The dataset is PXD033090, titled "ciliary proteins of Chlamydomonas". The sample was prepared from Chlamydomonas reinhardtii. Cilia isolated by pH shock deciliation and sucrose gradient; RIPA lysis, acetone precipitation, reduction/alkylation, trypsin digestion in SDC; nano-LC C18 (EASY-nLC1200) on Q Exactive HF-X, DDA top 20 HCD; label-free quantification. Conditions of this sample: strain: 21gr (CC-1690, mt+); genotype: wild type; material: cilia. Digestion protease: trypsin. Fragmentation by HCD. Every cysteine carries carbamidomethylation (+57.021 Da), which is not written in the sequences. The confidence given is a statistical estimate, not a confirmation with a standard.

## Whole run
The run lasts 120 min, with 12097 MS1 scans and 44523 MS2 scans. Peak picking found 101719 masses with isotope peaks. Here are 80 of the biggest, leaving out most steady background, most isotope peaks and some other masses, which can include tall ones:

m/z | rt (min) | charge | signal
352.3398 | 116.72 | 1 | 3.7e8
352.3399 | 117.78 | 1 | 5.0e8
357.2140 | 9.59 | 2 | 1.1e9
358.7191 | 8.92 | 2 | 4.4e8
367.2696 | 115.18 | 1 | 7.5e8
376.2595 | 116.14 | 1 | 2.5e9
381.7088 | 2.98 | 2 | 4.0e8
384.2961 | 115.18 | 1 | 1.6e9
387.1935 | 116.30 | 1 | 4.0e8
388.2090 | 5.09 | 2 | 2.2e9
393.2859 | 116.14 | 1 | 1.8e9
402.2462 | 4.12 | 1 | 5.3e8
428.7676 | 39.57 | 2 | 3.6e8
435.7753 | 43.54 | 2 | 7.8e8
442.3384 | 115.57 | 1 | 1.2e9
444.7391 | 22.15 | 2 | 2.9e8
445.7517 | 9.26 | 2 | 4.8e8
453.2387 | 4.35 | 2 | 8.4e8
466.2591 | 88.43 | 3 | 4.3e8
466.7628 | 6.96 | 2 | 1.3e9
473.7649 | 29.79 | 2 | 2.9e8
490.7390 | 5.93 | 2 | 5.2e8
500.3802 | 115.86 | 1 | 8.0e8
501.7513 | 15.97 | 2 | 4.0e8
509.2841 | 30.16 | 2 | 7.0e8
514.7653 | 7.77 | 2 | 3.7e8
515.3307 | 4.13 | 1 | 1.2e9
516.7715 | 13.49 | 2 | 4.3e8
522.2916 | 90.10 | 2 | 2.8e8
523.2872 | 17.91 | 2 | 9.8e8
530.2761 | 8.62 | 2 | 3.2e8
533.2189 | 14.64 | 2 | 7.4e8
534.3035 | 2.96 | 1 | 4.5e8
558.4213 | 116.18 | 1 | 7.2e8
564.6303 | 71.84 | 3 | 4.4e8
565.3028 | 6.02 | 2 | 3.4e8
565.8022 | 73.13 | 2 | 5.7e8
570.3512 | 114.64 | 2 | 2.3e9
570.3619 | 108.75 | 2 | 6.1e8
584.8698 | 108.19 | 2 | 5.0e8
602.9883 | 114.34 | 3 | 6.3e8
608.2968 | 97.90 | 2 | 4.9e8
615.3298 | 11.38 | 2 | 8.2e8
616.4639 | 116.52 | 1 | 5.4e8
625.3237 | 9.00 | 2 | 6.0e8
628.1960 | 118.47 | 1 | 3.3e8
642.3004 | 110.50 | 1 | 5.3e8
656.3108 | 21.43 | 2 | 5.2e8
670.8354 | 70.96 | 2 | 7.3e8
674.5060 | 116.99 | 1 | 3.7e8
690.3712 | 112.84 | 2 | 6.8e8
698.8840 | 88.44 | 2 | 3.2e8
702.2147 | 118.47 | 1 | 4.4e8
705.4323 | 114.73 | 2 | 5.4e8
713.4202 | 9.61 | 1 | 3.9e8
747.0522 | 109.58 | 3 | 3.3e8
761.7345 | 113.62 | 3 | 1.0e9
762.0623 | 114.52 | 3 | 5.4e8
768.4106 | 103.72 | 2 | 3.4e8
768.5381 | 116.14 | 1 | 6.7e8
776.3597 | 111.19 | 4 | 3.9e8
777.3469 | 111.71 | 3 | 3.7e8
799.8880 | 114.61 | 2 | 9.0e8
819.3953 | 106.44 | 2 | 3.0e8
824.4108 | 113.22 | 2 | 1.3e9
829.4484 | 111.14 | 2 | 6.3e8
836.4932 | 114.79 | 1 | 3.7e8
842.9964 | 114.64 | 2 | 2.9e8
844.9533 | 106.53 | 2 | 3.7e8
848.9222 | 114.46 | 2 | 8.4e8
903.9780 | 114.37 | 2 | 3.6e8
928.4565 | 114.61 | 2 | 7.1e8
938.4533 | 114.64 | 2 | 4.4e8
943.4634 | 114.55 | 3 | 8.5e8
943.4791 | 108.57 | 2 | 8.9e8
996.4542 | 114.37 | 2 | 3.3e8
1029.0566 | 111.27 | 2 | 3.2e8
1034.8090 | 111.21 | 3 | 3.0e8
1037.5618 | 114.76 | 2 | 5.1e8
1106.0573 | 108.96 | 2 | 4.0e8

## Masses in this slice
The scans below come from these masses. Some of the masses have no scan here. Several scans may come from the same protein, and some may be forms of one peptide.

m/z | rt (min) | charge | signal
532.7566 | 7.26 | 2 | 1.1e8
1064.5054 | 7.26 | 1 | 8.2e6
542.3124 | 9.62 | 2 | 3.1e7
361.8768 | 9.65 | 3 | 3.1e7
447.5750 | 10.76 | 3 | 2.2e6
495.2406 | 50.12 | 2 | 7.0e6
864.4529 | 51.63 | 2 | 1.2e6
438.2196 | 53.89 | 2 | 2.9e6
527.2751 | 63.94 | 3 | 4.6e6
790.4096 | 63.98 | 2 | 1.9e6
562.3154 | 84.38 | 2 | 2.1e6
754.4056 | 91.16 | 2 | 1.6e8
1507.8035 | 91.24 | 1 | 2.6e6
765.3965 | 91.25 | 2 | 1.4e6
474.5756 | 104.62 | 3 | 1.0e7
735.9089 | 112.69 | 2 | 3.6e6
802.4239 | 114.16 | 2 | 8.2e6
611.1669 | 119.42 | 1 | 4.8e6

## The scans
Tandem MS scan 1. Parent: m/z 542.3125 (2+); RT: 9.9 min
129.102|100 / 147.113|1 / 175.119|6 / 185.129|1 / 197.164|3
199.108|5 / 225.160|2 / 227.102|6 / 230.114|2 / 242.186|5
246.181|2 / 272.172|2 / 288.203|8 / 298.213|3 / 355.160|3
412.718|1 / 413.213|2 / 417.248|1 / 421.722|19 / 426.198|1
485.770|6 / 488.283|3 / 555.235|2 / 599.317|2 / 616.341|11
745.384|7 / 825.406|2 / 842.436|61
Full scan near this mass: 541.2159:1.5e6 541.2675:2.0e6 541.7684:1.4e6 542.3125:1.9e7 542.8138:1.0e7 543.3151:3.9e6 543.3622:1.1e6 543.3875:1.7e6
First choice: IKPEQAELR - 99%
Protein: Uncharacterized protein (CHLRE_09g392867v5, A0A2K3DCH9)
Annotation:
ion	m/z
y1	175.12
internal-PE-CO	199.11
b2-NH3	225.16
internal-PE	227.10
b2	242.19
y2	288.20
internal-PEQ	355.16
y7-H2O²⁺	412.72
y7-NH3²⁺	413.21
y3	417.25
y7²⁺	421.72
internal-PEQA	426.20
y8²⁺	485.77
y4	488.28
y5-NH3	599.32
y5	616.34
y6	745.38
y7-NH3	825.41
y7	842.44

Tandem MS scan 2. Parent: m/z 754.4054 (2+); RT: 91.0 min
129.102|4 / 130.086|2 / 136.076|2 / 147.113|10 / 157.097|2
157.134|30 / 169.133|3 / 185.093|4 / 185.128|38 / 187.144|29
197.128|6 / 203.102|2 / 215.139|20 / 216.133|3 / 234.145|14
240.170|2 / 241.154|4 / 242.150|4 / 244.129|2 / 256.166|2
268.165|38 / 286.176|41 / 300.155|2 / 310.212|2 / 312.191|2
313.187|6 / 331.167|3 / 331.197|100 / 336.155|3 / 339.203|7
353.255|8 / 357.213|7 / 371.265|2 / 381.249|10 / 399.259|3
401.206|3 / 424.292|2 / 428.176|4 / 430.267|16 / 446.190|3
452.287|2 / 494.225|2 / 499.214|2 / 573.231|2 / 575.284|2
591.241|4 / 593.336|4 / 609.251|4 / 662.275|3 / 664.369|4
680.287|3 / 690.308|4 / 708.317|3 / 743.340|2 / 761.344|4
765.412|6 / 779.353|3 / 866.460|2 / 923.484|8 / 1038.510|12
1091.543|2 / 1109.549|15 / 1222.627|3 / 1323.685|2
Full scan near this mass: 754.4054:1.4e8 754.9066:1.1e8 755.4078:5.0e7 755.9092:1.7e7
First choice: ALTLADGTTAYVPSK - 99%
Protein: Uncharacterized protein (CHLRE_09g392867v5, A0A2K3DCH9)
Annotation:
ion	m/z
y1-H2O	129.10
y1-NH3	130.09
imm(Y)	136.08
y1	147.11
internal-PS-CO	157.10
a2	157.13
internal-VP-CO	169.13
internal-PS	185.09
b2	185.13
internal-LT-CO	187.14
internal-VP	197.13
internal-TT	203.10
internal-LT	215.14
y2-H2O	216.13
y2	234.15
b3-H2O	268.17
b3	286.18
internal-LAD	300.16
y3-H2O	313.19
y3	331.20
internal-TAY	336.16
a4	371.27
b4-H2O	381.25
b4	399.26
internal-TLAD	401.21
y4	430.27
b5-H2O	452.29
y5	593.34
y6	664.37
y7	765.41
y8	866.46
y9	923.48
y10	1038.51
y11-H2O	1091.54
y11	1109.55
y12	1222.63
y13	1323.69

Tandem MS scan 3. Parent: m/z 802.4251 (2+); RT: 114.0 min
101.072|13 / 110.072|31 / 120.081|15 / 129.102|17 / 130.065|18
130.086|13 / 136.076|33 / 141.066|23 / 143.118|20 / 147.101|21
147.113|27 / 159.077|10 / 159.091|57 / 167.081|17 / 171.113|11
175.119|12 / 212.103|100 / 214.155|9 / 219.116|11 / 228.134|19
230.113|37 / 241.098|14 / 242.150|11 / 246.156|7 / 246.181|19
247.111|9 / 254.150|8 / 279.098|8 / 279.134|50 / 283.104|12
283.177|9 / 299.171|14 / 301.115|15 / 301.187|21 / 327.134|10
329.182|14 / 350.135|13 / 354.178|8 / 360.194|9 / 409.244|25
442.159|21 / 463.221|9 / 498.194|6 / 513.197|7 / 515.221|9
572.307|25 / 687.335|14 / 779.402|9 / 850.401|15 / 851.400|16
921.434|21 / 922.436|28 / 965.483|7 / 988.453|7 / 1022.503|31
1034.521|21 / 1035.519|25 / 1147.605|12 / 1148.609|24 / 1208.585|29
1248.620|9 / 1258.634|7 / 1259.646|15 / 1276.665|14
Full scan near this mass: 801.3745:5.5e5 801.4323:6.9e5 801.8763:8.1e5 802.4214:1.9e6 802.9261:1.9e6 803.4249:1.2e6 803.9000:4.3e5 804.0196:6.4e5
First choice: GTAVQLLAYDYYVK - 99%
Protein: Uncharacterized protein (CHLRE_09g392867v5, A0A2K3DCH9)
Annotation:
ion	m/z
imm(Q)	101.07
y1-H2O	129.10
y1-NH3	130.09
imm(Y)	136.08
b2-H2O	141.07
y1	147.11
b2	159.08
b3-H2O	212.10
b3	230.11
y2	246.18
internal-AVQ	299.17
a4	301.19
b4	329.18
internal-AYD	350.14
y3	409.24
internal-YDY	442.16
internal-LAYD	463.22
internal-AYDY	513.20
y4	572.31
y5	687.34
y6	850.40
y6 iso1	851.40
y7	921.43
y8	1034.52
y8 iso1	1035.52
y9	1147.61
y10-NH3	1258.63

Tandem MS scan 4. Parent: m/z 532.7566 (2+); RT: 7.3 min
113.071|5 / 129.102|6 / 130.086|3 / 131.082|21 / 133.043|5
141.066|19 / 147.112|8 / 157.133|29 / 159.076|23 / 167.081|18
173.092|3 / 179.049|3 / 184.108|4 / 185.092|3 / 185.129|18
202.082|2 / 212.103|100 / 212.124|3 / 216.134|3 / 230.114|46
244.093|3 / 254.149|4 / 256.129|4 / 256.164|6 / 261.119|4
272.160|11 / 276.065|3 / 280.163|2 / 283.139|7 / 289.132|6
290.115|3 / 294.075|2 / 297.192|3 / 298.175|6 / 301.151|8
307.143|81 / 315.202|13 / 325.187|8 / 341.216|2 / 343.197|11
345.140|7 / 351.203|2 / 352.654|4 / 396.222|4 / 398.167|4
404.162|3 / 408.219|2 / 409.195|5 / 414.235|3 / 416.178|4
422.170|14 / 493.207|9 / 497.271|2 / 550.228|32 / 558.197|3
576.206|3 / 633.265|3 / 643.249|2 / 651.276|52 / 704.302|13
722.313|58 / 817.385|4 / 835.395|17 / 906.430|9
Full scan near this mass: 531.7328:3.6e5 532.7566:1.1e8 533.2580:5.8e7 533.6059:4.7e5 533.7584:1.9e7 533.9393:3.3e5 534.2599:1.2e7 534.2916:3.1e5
First choice: ASALATGADCK - 99%
Protein: Uncharacterized protein (CHLRE_09g392867v5, A0A2K3DCH9)
Annotation:
ion	m/z
y1-H2O	129.10
y1-NH3	130.09
a2	131.08
imm(C(cam))	133.04
b2-H2O	141.07
y1	147.11
internal-AL-CO	157.13
b2	159.08
internal-AT	173.09
internal-AL	185.13
b3-H2O	212.10
b3	230.11
internal-GAD	244.09
internal-SAL-H2O	254.15
internal-ALA	256.16
internal-SAL	272.16
internal-DC	276.07
y2-H2O	289.13
y2-NH3	290.12
internal-ATGA	301.15
y2	307.14
a4	315.20
b4-H2O	325.19
b4	343.20
internal-TGAD	345.14
y7-H2O²⁺	352.65
b5-H2O	396.22
y3-H2O	404.16
y8-H2O²⁺	409.20
b5	414.24
y3	422.17
y4	493.21
b6-H2O	497.27
y5	550.23
y6-H2O	633.27
y6	651.28
y7-H2O	704.30
y7	722.31
y8-H2O	817.39
y8	835.40
y9	906.43

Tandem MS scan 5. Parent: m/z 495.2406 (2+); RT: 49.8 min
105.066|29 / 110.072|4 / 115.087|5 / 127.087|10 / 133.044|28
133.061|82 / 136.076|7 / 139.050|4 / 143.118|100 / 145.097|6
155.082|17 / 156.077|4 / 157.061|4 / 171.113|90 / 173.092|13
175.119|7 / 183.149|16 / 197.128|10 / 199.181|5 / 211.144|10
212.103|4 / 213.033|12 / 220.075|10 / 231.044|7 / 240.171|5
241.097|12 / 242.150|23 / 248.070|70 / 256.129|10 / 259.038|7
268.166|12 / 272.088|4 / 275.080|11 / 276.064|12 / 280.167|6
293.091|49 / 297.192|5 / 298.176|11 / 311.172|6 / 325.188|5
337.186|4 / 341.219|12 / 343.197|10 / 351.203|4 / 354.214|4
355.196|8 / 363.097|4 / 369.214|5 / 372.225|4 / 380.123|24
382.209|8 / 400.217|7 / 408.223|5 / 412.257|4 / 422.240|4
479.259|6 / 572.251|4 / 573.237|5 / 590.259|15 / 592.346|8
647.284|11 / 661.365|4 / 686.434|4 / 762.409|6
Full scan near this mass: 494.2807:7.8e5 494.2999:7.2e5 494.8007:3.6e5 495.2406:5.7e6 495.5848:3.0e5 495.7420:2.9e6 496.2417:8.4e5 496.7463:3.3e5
First choice: GLATGPLSCN - 99%
Protein: Uncharacterized protein (CHLRE_09g392867v5, A0A2K3DCH9)
Annotation:
ion	m/z
internal-GP-CO	127.09
imm(C(cam))	133.04
y1	133.06
a2	143.12
internal-AT-CO	145.10
internal-GP	155.08
b2	171.11
internal-AT	173.09
internal-PL-CO	183.15
internal-PL	211.14
internal-SC-CO	220.08
b3	242.15
internal-SC	248.07
internal-TGP	256.13
internal-GPL	268.17
y2-H2O	275.08
y2-NH3	276.06
internal-PLS-H2O	280.17
y2	293.09
internal-PLS	298.18
b4-H2O	325.19
b4	343.20
internal-GPLS	355.20
y3-NH3	363.10
internal-TGPL	369.21
a5	372.23
y3	380.12
b5-H2O	382.21
b5	400.22
b6-H2O	479.26
y5-H2O	572.25
y5-NH3	573.24
y5	590.26
b7-H2O	592.35
y6	647.28

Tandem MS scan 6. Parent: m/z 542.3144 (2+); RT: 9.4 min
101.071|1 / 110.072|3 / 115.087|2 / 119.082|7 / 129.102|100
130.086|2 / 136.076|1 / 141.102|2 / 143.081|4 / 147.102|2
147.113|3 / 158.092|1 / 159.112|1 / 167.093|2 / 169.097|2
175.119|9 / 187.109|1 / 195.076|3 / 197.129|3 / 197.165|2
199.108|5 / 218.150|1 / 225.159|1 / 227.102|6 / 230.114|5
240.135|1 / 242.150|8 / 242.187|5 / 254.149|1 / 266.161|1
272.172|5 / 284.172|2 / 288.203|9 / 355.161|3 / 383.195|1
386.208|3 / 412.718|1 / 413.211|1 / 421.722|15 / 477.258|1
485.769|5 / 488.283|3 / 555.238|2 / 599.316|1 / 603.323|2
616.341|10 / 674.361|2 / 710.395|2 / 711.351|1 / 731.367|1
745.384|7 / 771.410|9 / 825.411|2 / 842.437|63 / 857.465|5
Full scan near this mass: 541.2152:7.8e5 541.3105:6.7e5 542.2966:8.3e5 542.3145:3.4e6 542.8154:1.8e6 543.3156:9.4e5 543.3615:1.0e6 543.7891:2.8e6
The same precursor as scan 1. The peaks in common include that scan's y1, y2, y4, y5, y6, y7, y7²⁺ and y8²⁺.
First choice: IKPEQAELR - 99%
Protein: Uncharacterized protein (CHLRE_09g392867v5, A0A2K3DCH9)
Annotation:
ion	m/z
imm(Q)	101.07
y1-NH3	158.09
y1	175.12
b2-NH3	225.16
b2	242.19
y2	288.20
internal-PEQ	355.16
y7-H2O²⁺	412.72
y7-NH3²⁺	413.21
y7²⁺	421.72
y8-NH3²⁺	477.26
y8²⁺	485.77
y4	488.28
internal-PEQAE	555.24
y5-NH3	599.32
y5	616.34
y6	745.38
y7-NH3	825.41
y7	842.44

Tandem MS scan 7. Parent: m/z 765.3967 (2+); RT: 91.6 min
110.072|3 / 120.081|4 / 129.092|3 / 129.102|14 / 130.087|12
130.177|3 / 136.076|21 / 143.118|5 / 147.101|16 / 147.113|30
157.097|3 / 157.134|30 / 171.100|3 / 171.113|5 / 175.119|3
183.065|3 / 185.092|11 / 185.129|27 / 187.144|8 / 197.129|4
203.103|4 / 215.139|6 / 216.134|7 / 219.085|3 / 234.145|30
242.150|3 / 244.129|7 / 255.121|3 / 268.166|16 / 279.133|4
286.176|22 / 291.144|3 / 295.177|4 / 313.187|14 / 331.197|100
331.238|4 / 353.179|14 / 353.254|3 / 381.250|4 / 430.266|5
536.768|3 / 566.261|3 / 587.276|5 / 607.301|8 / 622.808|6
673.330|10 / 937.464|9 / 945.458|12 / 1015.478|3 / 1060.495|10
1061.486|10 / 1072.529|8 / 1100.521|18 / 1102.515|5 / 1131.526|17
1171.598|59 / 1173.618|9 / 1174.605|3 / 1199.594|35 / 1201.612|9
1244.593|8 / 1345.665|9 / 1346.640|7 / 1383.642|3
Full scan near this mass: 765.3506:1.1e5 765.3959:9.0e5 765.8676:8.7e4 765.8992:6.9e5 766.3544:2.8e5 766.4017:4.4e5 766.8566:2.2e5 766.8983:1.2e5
Against scan 2, this peptide measures about 21.98 Da heavier. Recurring here: that scan's b2, b3, y1, y2, y3 and y4. Moved by the same mass: that scan's y10 to 1060.50, y11 to 1131.53, y12 to 1244.59, y13 to 1345.67.
First choice: ALTLADGTTAYVPSK, carrying a sodium ion in place of a proton (+21.982 Da) at an undetermined site - 90%
Protein: Uncharacterized protein (CHLRE_09g392867v5, A0A2K3DCH9)
Annotation:
ion	m/z
y1-H2O	129.10
y1-NH3	130.09
imm(Y)	136.08
y1	147.11
internal-PS-CO	157.10
a2	157.13
internal-PS	185.09
b2	185.13
internal-LT-CO	187.14
internal-VP	197.13
internal-TT	203.10
internal-LT	215.14
y2-H2O	216.13
y2	234.15
b3-H2O	268.17
b3	286.18
y3-H2O	313.19
y3	331.20
b4-H2O	381.25
y4	430.27
y11²⁺	566.26
b6	607.30
y12²⁺	622.81
y13²⁺	673.33
b10	937.46
y10	1060.50
a11	1072.53
b11	1100.52
y11	1131.53
a12	1171.60
b12	1199.59
y12	1244.59
y13	1345.67

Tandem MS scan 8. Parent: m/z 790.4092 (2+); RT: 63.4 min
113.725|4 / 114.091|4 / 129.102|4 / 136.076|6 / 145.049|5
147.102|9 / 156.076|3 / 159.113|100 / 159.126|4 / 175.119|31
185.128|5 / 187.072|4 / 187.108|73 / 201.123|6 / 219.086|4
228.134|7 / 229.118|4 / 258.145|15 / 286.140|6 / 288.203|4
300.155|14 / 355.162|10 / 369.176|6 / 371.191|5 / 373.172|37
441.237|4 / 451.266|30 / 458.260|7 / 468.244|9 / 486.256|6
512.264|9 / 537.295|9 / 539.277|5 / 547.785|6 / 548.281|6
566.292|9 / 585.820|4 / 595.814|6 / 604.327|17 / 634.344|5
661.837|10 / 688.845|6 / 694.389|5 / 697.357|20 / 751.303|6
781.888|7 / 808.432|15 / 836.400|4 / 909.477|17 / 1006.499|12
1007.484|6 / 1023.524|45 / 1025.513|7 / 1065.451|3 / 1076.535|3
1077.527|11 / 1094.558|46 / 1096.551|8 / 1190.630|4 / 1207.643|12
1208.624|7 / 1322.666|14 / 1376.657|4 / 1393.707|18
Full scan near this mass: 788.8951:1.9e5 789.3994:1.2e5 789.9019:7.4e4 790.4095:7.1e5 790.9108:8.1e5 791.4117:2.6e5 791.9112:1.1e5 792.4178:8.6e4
First choice: SVADLANTNKDYLR - 99%
Protein: Uncharacterized protein (CHLRE_09g392867v5, A0A2K3DCH9)
Annotation:
ion	m/z
imm(Y)	136.08
a2	159.11
y1	175.12
internal-LA	185.13
internal-AD	187.07
b2	187.11
internal-DL-CO	201.12
internal-DL	229.12
b3	258.15
internal-VAD	286.14
y2	288.20
internal-ADL	300.16
b4-H2O	355.16
internal-ADLA	371.19
b4	373.17
y3	451.27
a5	458.26
b5-H2O	468.24
b5	486.26
y8²⁺	512.26
b6-H2O	539.28
y9²⁺	547.79
y4-H2O	548.28
y4	566.29
y10-NH3²⁺	595.81
y10²⁺	604.33
y11²⁺	661.84
y12-NH3²⁺	688.85
y5	694.39
y12²⁺	697.36
p-NH3²⁺	781.89
y6	808.43
y7	909.48
y8-NH3	1006.50
y8	1023.52
y9-NH3	1077.53
y9	1094.56
y10	1207.64
y11	1322.67
y12	1393.71

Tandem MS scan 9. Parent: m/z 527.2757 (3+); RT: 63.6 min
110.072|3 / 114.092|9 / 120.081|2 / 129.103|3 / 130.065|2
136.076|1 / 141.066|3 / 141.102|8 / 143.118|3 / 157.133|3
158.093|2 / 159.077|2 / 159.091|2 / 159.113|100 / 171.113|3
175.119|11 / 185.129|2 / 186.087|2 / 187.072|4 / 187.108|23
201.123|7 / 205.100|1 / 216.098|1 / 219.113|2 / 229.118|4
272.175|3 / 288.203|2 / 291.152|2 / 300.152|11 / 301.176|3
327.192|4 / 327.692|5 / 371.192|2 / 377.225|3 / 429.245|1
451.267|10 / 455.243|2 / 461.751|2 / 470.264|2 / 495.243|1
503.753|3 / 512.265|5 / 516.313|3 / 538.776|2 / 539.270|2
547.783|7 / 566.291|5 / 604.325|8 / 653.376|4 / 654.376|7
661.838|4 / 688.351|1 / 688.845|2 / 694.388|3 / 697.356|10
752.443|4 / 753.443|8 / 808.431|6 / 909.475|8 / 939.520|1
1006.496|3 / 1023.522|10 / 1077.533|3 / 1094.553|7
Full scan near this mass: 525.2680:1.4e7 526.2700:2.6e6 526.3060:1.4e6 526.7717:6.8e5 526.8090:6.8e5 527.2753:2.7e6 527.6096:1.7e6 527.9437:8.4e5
The same neutral mass as scan 8, at another charge and at about the same time. Shared peaks include that scan's y7, y8, y8²⁺, y9, y9²⁺, y10²⁺, y11²⁺ and y12²⁺.
First choice: SVADLANTNKDYLR - 99%
Protein: Uncharacterized protein (CHLRE_09g392867v5, A0A2K3DCH9)
Annotation:
ion	m/z
imm(Y)	136.08
internal-VA-CO	143.12
internal-LA-CO	157.13
y1-NH3	158.09
internal-AD-CO	159.08
a2	159.11
internal-VA	171.11
y1	175.12
internal-LA	185.13
internal-AN	186.09
internal-AD	187.07
b2	187.11
internal-DL-CO	201.12
internal-NT	216.10
internal-DL	229.12
y2	288.20
internal-ADLA	371.19
y3	451.27
y7²⁺	455.24
y8-NH3²⁺	503.75
y8²⁺	512.27
y9-H2O²⁺	538.78
y9-NH3²⁺	539.27
y9²⁺	547.78
y4	566.29
y10²⁺	604.33
y11²⁺	661.84
y12-H2O²⁺	688.35
y12-NH3²⁺	688.85
y5	694.39
y12²⁺	697.36
y6	808.43
y7	909.48
y8-NH3	1006.50
y8	1023.52
y9-NH3	1077.53
y9	1094.55

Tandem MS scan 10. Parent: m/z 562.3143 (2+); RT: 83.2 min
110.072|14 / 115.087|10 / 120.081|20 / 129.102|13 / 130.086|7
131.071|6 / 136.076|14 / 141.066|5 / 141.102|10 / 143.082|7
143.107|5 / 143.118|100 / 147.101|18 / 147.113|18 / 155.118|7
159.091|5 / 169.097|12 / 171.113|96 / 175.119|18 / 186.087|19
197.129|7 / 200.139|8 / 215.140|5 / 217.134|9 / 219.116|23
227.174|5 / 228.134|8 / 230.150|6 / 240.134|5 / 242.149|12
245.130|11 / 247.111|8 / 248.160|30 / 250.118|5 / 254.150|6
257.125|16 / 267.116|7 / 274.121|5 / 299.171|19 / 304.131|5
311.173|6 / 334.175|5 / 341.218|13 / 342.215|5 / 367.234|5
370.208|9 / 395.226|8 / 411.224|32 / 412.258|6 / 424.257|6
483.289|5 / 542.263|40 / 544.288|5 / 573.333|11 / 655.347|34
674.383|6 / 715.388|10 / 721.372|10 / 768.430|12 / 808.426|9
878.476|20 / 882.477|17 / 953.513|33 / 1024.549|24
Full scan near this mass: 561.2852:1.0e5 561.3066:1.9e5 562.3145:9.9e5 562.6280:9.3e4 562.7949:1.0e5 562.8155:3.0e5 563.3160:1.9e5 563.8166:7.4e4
First choice: VAANLLMYTK - 99%
Protein: Uncharacterized protein (CHLRE_09g392867v5, A0A2K3DCH9)
Annotation:
ion	m/z
internal-AA-CO	115.09
y1-H2O	129.10
y1-NH3	130.09
imm(Y)	136.08
internal-AA	143.08
a2	143.12
y1	147.11
b2	171.11
internal-AN	186.09
internal-NL-CO	200.14
internal-LL	227.17
internal-NL	228.13
y2-H2O	230.15
b3	242.15
internal-LM	245.13
y2	248.16
internal-AAN	257.13
internal-ANL	299.17
internal-NLL	341.22
internal-AANL	370.21
y3	411.22
internal-ANLL	412.26
y4	542.26
y5	655.35
y6	768.43
y7	882.48
y8	953.51
y9	1024.55

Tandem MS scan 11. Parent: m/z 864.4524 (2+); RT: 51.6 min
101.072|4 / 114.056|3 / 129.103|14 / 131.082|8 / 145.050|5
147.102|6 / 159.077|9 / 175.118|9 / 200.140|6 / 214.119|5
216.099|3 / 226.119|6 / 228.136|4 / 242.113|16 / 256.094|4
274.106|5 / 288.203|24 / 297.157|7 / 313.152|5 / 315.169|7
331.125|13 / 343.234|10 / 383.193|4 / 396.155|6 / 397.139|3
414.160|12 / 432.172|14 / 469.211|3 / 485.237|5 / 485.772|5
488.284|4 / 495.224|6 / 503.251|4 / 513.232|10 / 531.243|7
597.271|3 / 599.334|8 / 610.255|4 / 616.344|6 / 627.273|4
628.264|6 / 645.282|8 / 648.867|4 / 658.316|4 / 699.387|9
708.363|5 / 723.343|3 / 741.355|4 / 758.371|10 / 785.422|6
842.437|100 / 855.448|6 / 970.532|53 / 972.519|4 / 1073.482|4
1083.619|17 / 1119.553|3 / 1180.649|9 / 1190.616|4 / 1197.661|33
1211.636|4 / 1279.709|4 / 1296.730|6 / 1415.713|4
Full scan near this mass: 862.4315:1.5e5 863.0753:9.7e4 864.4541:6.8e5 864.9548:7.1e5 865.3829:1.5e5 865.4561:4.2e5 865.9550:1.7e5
Compared with scan 6, the neutral mass is about 644.28 Da heavier. Recurring here: scan 6's y1, y2, y4, y5, y7 and y8²⁺.
First choice: SAGDTVNIKPEQAELR - 99%
Protein: Uncharacterized protein (CHLRE_09g392867v5, A0A2K3DCH9)
Annotation:
ion	m/z
imm(Q)	101.07
a2	131.08
b2	159.08
y1	175.12
internal-NI-CO	200.14
internal-VN	214.12
b3	216.10
internal-NI	228.14
internal-GDT-H2O	256.09
internal-GDT	274.11
y2	288.20
internal-TVN-H2O	297.16
internal-TVN	315.17
b4	331.13
b5-H2O	414.16
b5	432.17
y8²⁺	485.77
y4	488.28
b6-H2O	513.23
b6	531.24
y10²⁺	599.33
y5	616.34
b7-H2O	627.27
b7-NH3	628.26
b7	645.28
y11²⁺	648.87
y12²⁺	699.39
b8	758.37
y14²⁺	785.42
y7	842.44
p-H2O²⁺	855.45
y8	970.53
y9	1083.62
y10-NH3	1180.65
y10	1197.66
y11-NH3	1279.71
y11	1296.73

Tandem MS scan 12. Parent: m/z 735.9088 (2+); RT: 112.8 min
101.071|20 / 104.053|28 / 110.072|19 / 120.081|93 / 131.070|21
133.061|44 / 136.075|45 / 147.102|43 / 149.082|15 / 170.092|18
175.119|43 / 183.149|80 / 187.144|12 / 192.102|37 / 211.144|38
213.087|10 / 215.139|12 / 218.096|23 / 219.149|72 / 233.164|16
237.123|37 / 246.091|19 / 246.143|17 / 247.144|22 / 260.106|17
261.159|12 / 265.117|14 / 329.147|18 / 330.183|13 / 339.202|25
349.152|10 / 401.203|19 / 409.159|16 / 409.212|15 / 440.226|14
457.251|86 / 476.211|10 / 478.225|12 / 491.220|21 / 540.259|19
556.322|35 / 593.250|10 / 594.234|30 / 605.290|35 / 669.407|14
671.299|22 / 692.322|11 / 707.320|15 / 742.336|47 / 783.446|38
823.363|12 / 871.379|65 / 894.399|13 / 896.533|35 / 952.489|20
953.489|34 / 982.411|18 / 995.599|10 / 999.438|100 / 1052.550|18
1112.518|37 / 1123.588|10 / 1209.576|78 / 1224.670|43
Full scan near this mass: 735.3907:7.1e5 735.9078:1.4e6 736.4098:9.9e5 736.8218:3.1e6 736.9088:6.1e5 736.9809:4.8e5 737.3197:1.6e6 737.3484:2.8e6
First choice: FVGGDVLNIVPGQR - 99%
Protein: Uncharacterized protein (CHLRE_09g392867v5, A0A2K3DCH9)
Annotation:
ion	m/z
imm(Q)	101.07
imm(F)	120.08
y1	175.12
a2	219.15
b2	247.14
internal-VGGD	329.15
y4-NH3	440.23
y4	457.25
b5	476.21
y5	556.32
y6	669.41
y7	783.45
y8	896.53
y9	995.60
y12	1224.67

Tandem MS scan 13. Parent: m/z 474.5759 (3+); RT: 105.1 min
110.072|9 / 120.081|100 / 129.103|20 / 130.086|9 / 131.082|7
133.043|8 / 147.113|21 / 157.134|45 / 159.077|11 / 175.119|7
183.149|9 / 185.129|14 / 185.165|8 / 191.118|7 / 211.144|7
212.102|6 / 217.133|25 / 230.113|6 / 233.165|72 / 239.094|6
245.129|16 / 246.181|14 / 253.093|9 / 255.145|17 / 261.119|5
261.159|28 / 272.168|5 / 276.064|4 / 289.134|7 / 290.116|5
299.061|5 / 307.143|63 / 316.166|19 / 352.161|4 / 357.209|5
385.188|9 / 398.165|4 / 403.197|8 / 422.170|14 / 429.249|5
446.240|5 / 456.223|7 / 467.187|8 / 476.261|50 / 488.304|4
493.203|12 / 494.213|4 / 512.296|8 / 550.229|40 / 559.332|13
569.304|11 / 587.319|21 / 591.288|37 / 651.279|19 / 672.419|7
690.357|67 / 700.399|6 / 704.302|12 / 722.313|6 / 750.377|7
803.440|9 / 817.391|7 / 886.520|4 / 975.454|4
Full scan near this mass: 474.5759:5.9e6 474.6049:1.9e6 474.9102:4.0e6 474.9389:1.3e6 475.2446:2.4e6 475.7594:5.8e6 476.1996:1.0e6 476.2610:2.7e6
Against scan 4, the neutral mass is about 357.21 Da heavier. Recurring here: scan 4's y1, y2, y3, y4, y5, y6 and y7. Moved by the same mass: scan 4's b3 to 587.32 (b6 here), b4 to 700.40 (b7 here).
First choice: LPFASALATGADCK - 99%
Protein: Uncharacterized protein (CHLRE_09g392867v5, A0A2K3DCH9)
Annotation:
ion	m/z
imm(F)	120.08
y1-H2O	129.10
y1-NH3	130.09
imm(C(cam))	133.04
y1	147.11
a2	183.15
b2	211.14
internal-ASA-H2O	212.10
internal-ASA	230.11
y2-H2O	289.13
y2-NH3	290.12
y2	307.14
internal-PFA	316.17
internal-PFAS	403.20
y3	422.17
b4	429.25
y4	493.20
y5	550.23
b6-H2O	569.30
b6	587.32
y6	651.28
b7	700.40
y7-H2O	704.30
y7	722.31
y8-H2O	817.39
y10-H2O	975.45

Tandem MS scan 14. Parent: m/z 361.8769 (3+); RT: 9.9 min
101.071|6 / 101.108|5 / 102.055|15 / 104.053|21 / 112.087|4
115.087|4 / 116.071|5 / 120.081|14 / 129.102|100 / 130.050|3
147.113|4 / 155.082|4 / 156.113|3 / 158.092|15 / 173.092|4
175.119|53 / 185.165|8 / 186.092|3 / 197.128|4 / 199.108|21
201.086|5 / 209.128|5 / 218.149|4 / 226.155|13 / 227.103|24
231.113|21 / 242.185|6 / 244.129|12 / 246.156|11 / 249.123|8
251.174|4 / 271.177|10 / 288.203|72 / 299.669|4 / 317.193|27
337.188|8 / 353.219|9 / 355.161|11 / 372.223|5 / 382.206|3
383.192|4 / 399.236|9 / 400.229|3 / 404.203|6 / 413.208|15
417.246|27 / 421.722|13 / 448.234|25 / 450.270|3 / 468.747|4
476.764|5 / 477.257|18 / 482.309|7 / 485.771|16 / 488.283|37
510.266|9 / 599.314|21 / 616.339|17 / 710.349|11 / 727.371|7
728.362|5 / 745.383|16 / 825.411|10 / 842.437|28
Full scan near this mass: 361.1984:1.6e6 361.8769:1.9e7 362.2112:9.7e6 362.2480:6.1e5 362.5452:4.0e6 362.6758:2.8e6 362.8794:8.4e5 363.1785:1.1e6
Same neutral mass as scan 1, in a different charge state and at about the same time. Shared peaks include that scan's y2, y3, y4, y5, y6, y7, y7²⁺ and y8²⁺.
First choice: IKPEQAELR - 99%
Protein: Uncharacterized protein (CHLRE_09g392867v5, A0A2K3DCH9)
Annotation:
ion	m/z
imm(Q)	101.07
imm(K)	101.11
imm(E)	102.06
imm(R-NH3)	112.09
y1-NH3	158.09
internal-AE-CO	173.09
y1	175.12
internal-PE-CO	199.11
internal-AE	201.09
y3²⁺	209.13
internal-KP	226.16
internal-PE	227.10
b2	242.19
y2-NH3	271.18
y2	288.20
y5-H2O²⁺	299.67
internal-PEQ	355.16
y3-H2O	399.24
y7-NH3²⁺	413.21
y3	417.25
y7²⁺	421.72
b4-H2O	450.27
y8-H2O²⁺	476.76
y8-NH3²⁺	477.26
y8²⁺	485.77
y4	488.28
y5-NH3	599.31
y5	616.34
y6-H2O	727.37
y6-NH3	728.36
y6	745.38
y7-NH3	825.41
y7	842.44

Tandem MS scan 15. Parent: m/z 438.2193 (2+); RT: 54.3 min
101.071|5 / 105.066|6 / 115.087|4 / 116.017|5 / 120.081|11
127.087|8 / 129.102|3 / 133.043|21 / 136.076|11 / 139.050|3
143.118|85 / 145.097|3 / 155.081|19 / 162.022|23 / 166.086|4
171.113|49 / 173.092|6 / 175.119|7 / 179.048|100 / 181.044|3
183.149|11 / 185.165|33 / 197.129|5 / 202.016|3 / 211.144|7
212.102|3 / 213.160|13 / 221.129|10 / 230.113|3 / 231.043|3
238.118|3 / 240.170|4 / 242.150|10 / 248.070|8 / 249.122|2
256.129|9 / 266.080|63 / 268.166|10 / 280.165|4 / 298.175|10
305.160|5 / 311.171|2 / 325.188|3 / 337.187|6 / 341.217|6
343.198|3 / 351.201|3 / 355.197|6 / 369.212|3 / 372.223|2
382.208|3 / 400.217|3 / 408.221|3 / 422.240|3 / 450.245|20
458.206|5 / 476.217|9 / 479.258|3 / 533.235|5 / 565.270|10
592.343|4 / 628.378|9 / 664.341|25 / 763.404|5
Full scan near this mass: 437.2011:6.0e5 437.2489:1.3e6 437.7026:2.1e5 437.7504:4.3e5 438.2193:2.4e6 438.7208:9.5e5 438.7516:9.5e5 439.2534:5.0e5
Against scan 5, the neutral mass is about 114.04 Da lighter. The peaks in common include scan 5's b2, b3, b4 and b5. Moved by the same mass: that scan's y2 to 179.05 (y1 here), y3 to 266.08 (y2 here), y5 to 476.22 (y4 here), y6 to 533.24 (y5 here).
First choice: GLATGPLSC - 99%
Protein: Uncharacterized protein (CHLRE_09g392867v5, A0A2K3DCH9)
Annotation:
ion	m/z
internal-GP-CO	127.09
imm(C(cam))	133.04
a2	143.12
internal-AT-CO	145.10
internal-GP	155.08
b2	171.11
internal-AT	173.09
y1	179.05
internal-PL-CO	183.15
internal-PL	211.14
internal-ATG-H2O	212.10
internal-ATG	230.11
internal-TGP-H2O	238.12
b3	242.15
y2-H2O	248.07
internal-TGP	256.13
y2	266.08
internal-GPL	268.17
internal-PLS-H2O	280.17
internal-PLS	298.18
b4-H2O	325.19
b4	343.20
internal-GPLS	355.20
internal-TGPL	369.21
a5	372.22
b5-H2O	382.21
b5	400.22
y4-H2O	458.21
y4	476.22
b6-H2O	479.26
y5	533.24
b7-H2O	592.34

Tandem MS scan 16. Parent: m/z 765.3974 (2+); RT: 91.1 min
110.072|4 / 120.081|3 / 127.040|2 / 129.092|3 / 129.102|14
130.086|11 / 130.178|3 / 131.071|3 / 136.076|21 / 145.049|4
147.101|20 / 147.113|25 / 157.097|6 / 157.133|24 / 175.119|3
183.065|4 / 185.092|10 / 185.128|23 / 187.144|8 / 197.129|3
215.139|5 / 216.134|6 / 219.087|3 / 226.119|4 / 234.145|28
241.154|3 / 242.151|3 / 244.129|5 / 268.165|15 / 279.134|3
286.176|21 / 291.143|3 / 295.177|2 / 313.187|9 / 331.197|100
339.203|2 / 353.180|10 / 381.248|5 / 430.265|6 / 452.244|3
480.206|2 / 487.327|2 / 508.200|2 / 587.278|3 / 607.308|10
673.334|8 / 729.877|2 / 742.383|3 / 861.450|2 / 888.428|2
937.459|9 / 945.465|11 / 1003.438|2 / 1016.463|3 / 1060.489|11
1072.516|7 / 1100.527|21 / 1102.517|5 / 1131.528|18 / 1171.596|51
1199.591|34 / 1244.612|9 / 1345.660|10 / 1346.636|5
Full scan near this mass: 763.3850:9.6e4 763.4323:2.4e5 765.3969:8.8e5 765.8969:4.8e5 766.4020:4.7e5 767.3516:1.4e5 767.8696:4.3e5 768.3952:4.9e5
Same precursor as scan 7. Recurring here: that scan's y2, y3, y4, y10, y11, y12, y13 and y13²⁺.
First choice: ALTLADGTTAYVPSK with a sodium ion in place of a proton (+21.982 Da); the site is not settled - 90%
Protein: Uncharacterized protein (CHLRE_09g392867v5, A0A2K3DCH9)
Annotation:
ion	m/z
y1-H2O	129.10
y1-NH3	130.09
imm(Y)	136.08
y1	147.11
internal-PS-CO	157.10
a2	157.13
internal-PS	185.09
b2	185.13
internal-LT-CO	187.14
internal-VP	197.13
internal-LT	215.14
y2-H2O	216.13
y2	234.15
b3-H2O	268.17
b3	286.18
y3-H2O	313.19
y3	331.20
b4-H2O	381.25
y4	430.27
b6	607.31
y13²⁺	673.33
y14²⁺	729.88
b10	937.46
y10	1060.49
b11	1100.53
y11	1131.53
a12	1171.60
b12	1199.59
y12	1244.61
y13	1345.66

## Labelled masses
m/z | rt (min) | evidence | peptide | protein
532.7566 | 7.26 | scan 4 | ASALATGADCK | Uncharacterized protein (A0A2K3DCH9)
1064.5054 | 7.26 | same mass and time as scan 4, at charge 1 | ASALATGADCK | Uncharacterized protein (A0A2K3DCH9)
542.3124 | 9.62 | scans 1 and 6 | IKPEQAELR | Uncharacterized protein (A0A2K3DCH9)
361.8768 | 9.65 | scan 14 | IKPEQAELR | Uncharacterized protein (A0A2K3DCH9)
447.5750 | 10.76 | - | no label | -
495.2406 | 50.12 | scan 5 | GLATGPLSCN | Uncharacterized protein (A0A2K3DCH9)
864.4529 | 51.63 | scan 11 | SAGDTVNIKPEQAELR | Uncharacterized protein (A0A2K3DCH9)
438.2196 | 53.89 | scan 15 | GLATGPLSC | Uncharacterized protein (A0A2K3DCH9)
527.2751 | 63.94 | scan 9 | SVADLANTNKDYLR | Uncharacterized protein (A0A2K3DCH9)
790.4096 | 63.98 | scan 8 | SVADLANTNKDYLR | Uncharacterized protein (A0A2K3DCH9)
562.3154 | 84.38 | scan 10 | VAANLLMYTK | Uncharacterized protein (A0A2K3DCH9)
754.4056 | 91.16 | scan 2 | ALTLADGTTAYVPSK | Uncharacterized protein (A0A2K3DCH9)
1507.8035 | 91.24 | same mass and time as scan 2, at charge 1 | ALTLADGTTAYVPSK | Uncharacterized protein (A0A2K3DCH9)
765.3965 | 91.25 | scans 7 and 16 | ALTLADGTTAYVPSK plus a sodium ion in place of a proton (+21.982 Da), site not determined | Uncharacterized protein (A0A2K3DCH9)
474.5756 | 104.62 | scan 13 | LPFASALATGADCK | Uncharacterized protein (A0A2K3DCH9)
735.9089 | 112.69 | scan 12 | FVGGDVLNIVPGQR | Uncharacterized protein (A0A2K3DCH9)
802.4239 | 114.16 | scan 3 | GTAVQLLAYDYYVK | Uncharacterized protein (A0A2K3DCH9)
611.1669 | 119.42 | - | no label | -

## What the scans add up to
- Scans 1, 2, 3, 4, 5, 6, 7, 8, 9, 10, 11, 12, 13, 14, 15 and 16: 11 peptides of Uncharacterized protein (CHLRE_09g392867v5, A0A2K3DCH9). These scans cover residues 3728-3743, 3782-3795, 3831-3859, 4002-4011, 4084-4097, 4109-4122 and 4141-4150 of its 4389 residues.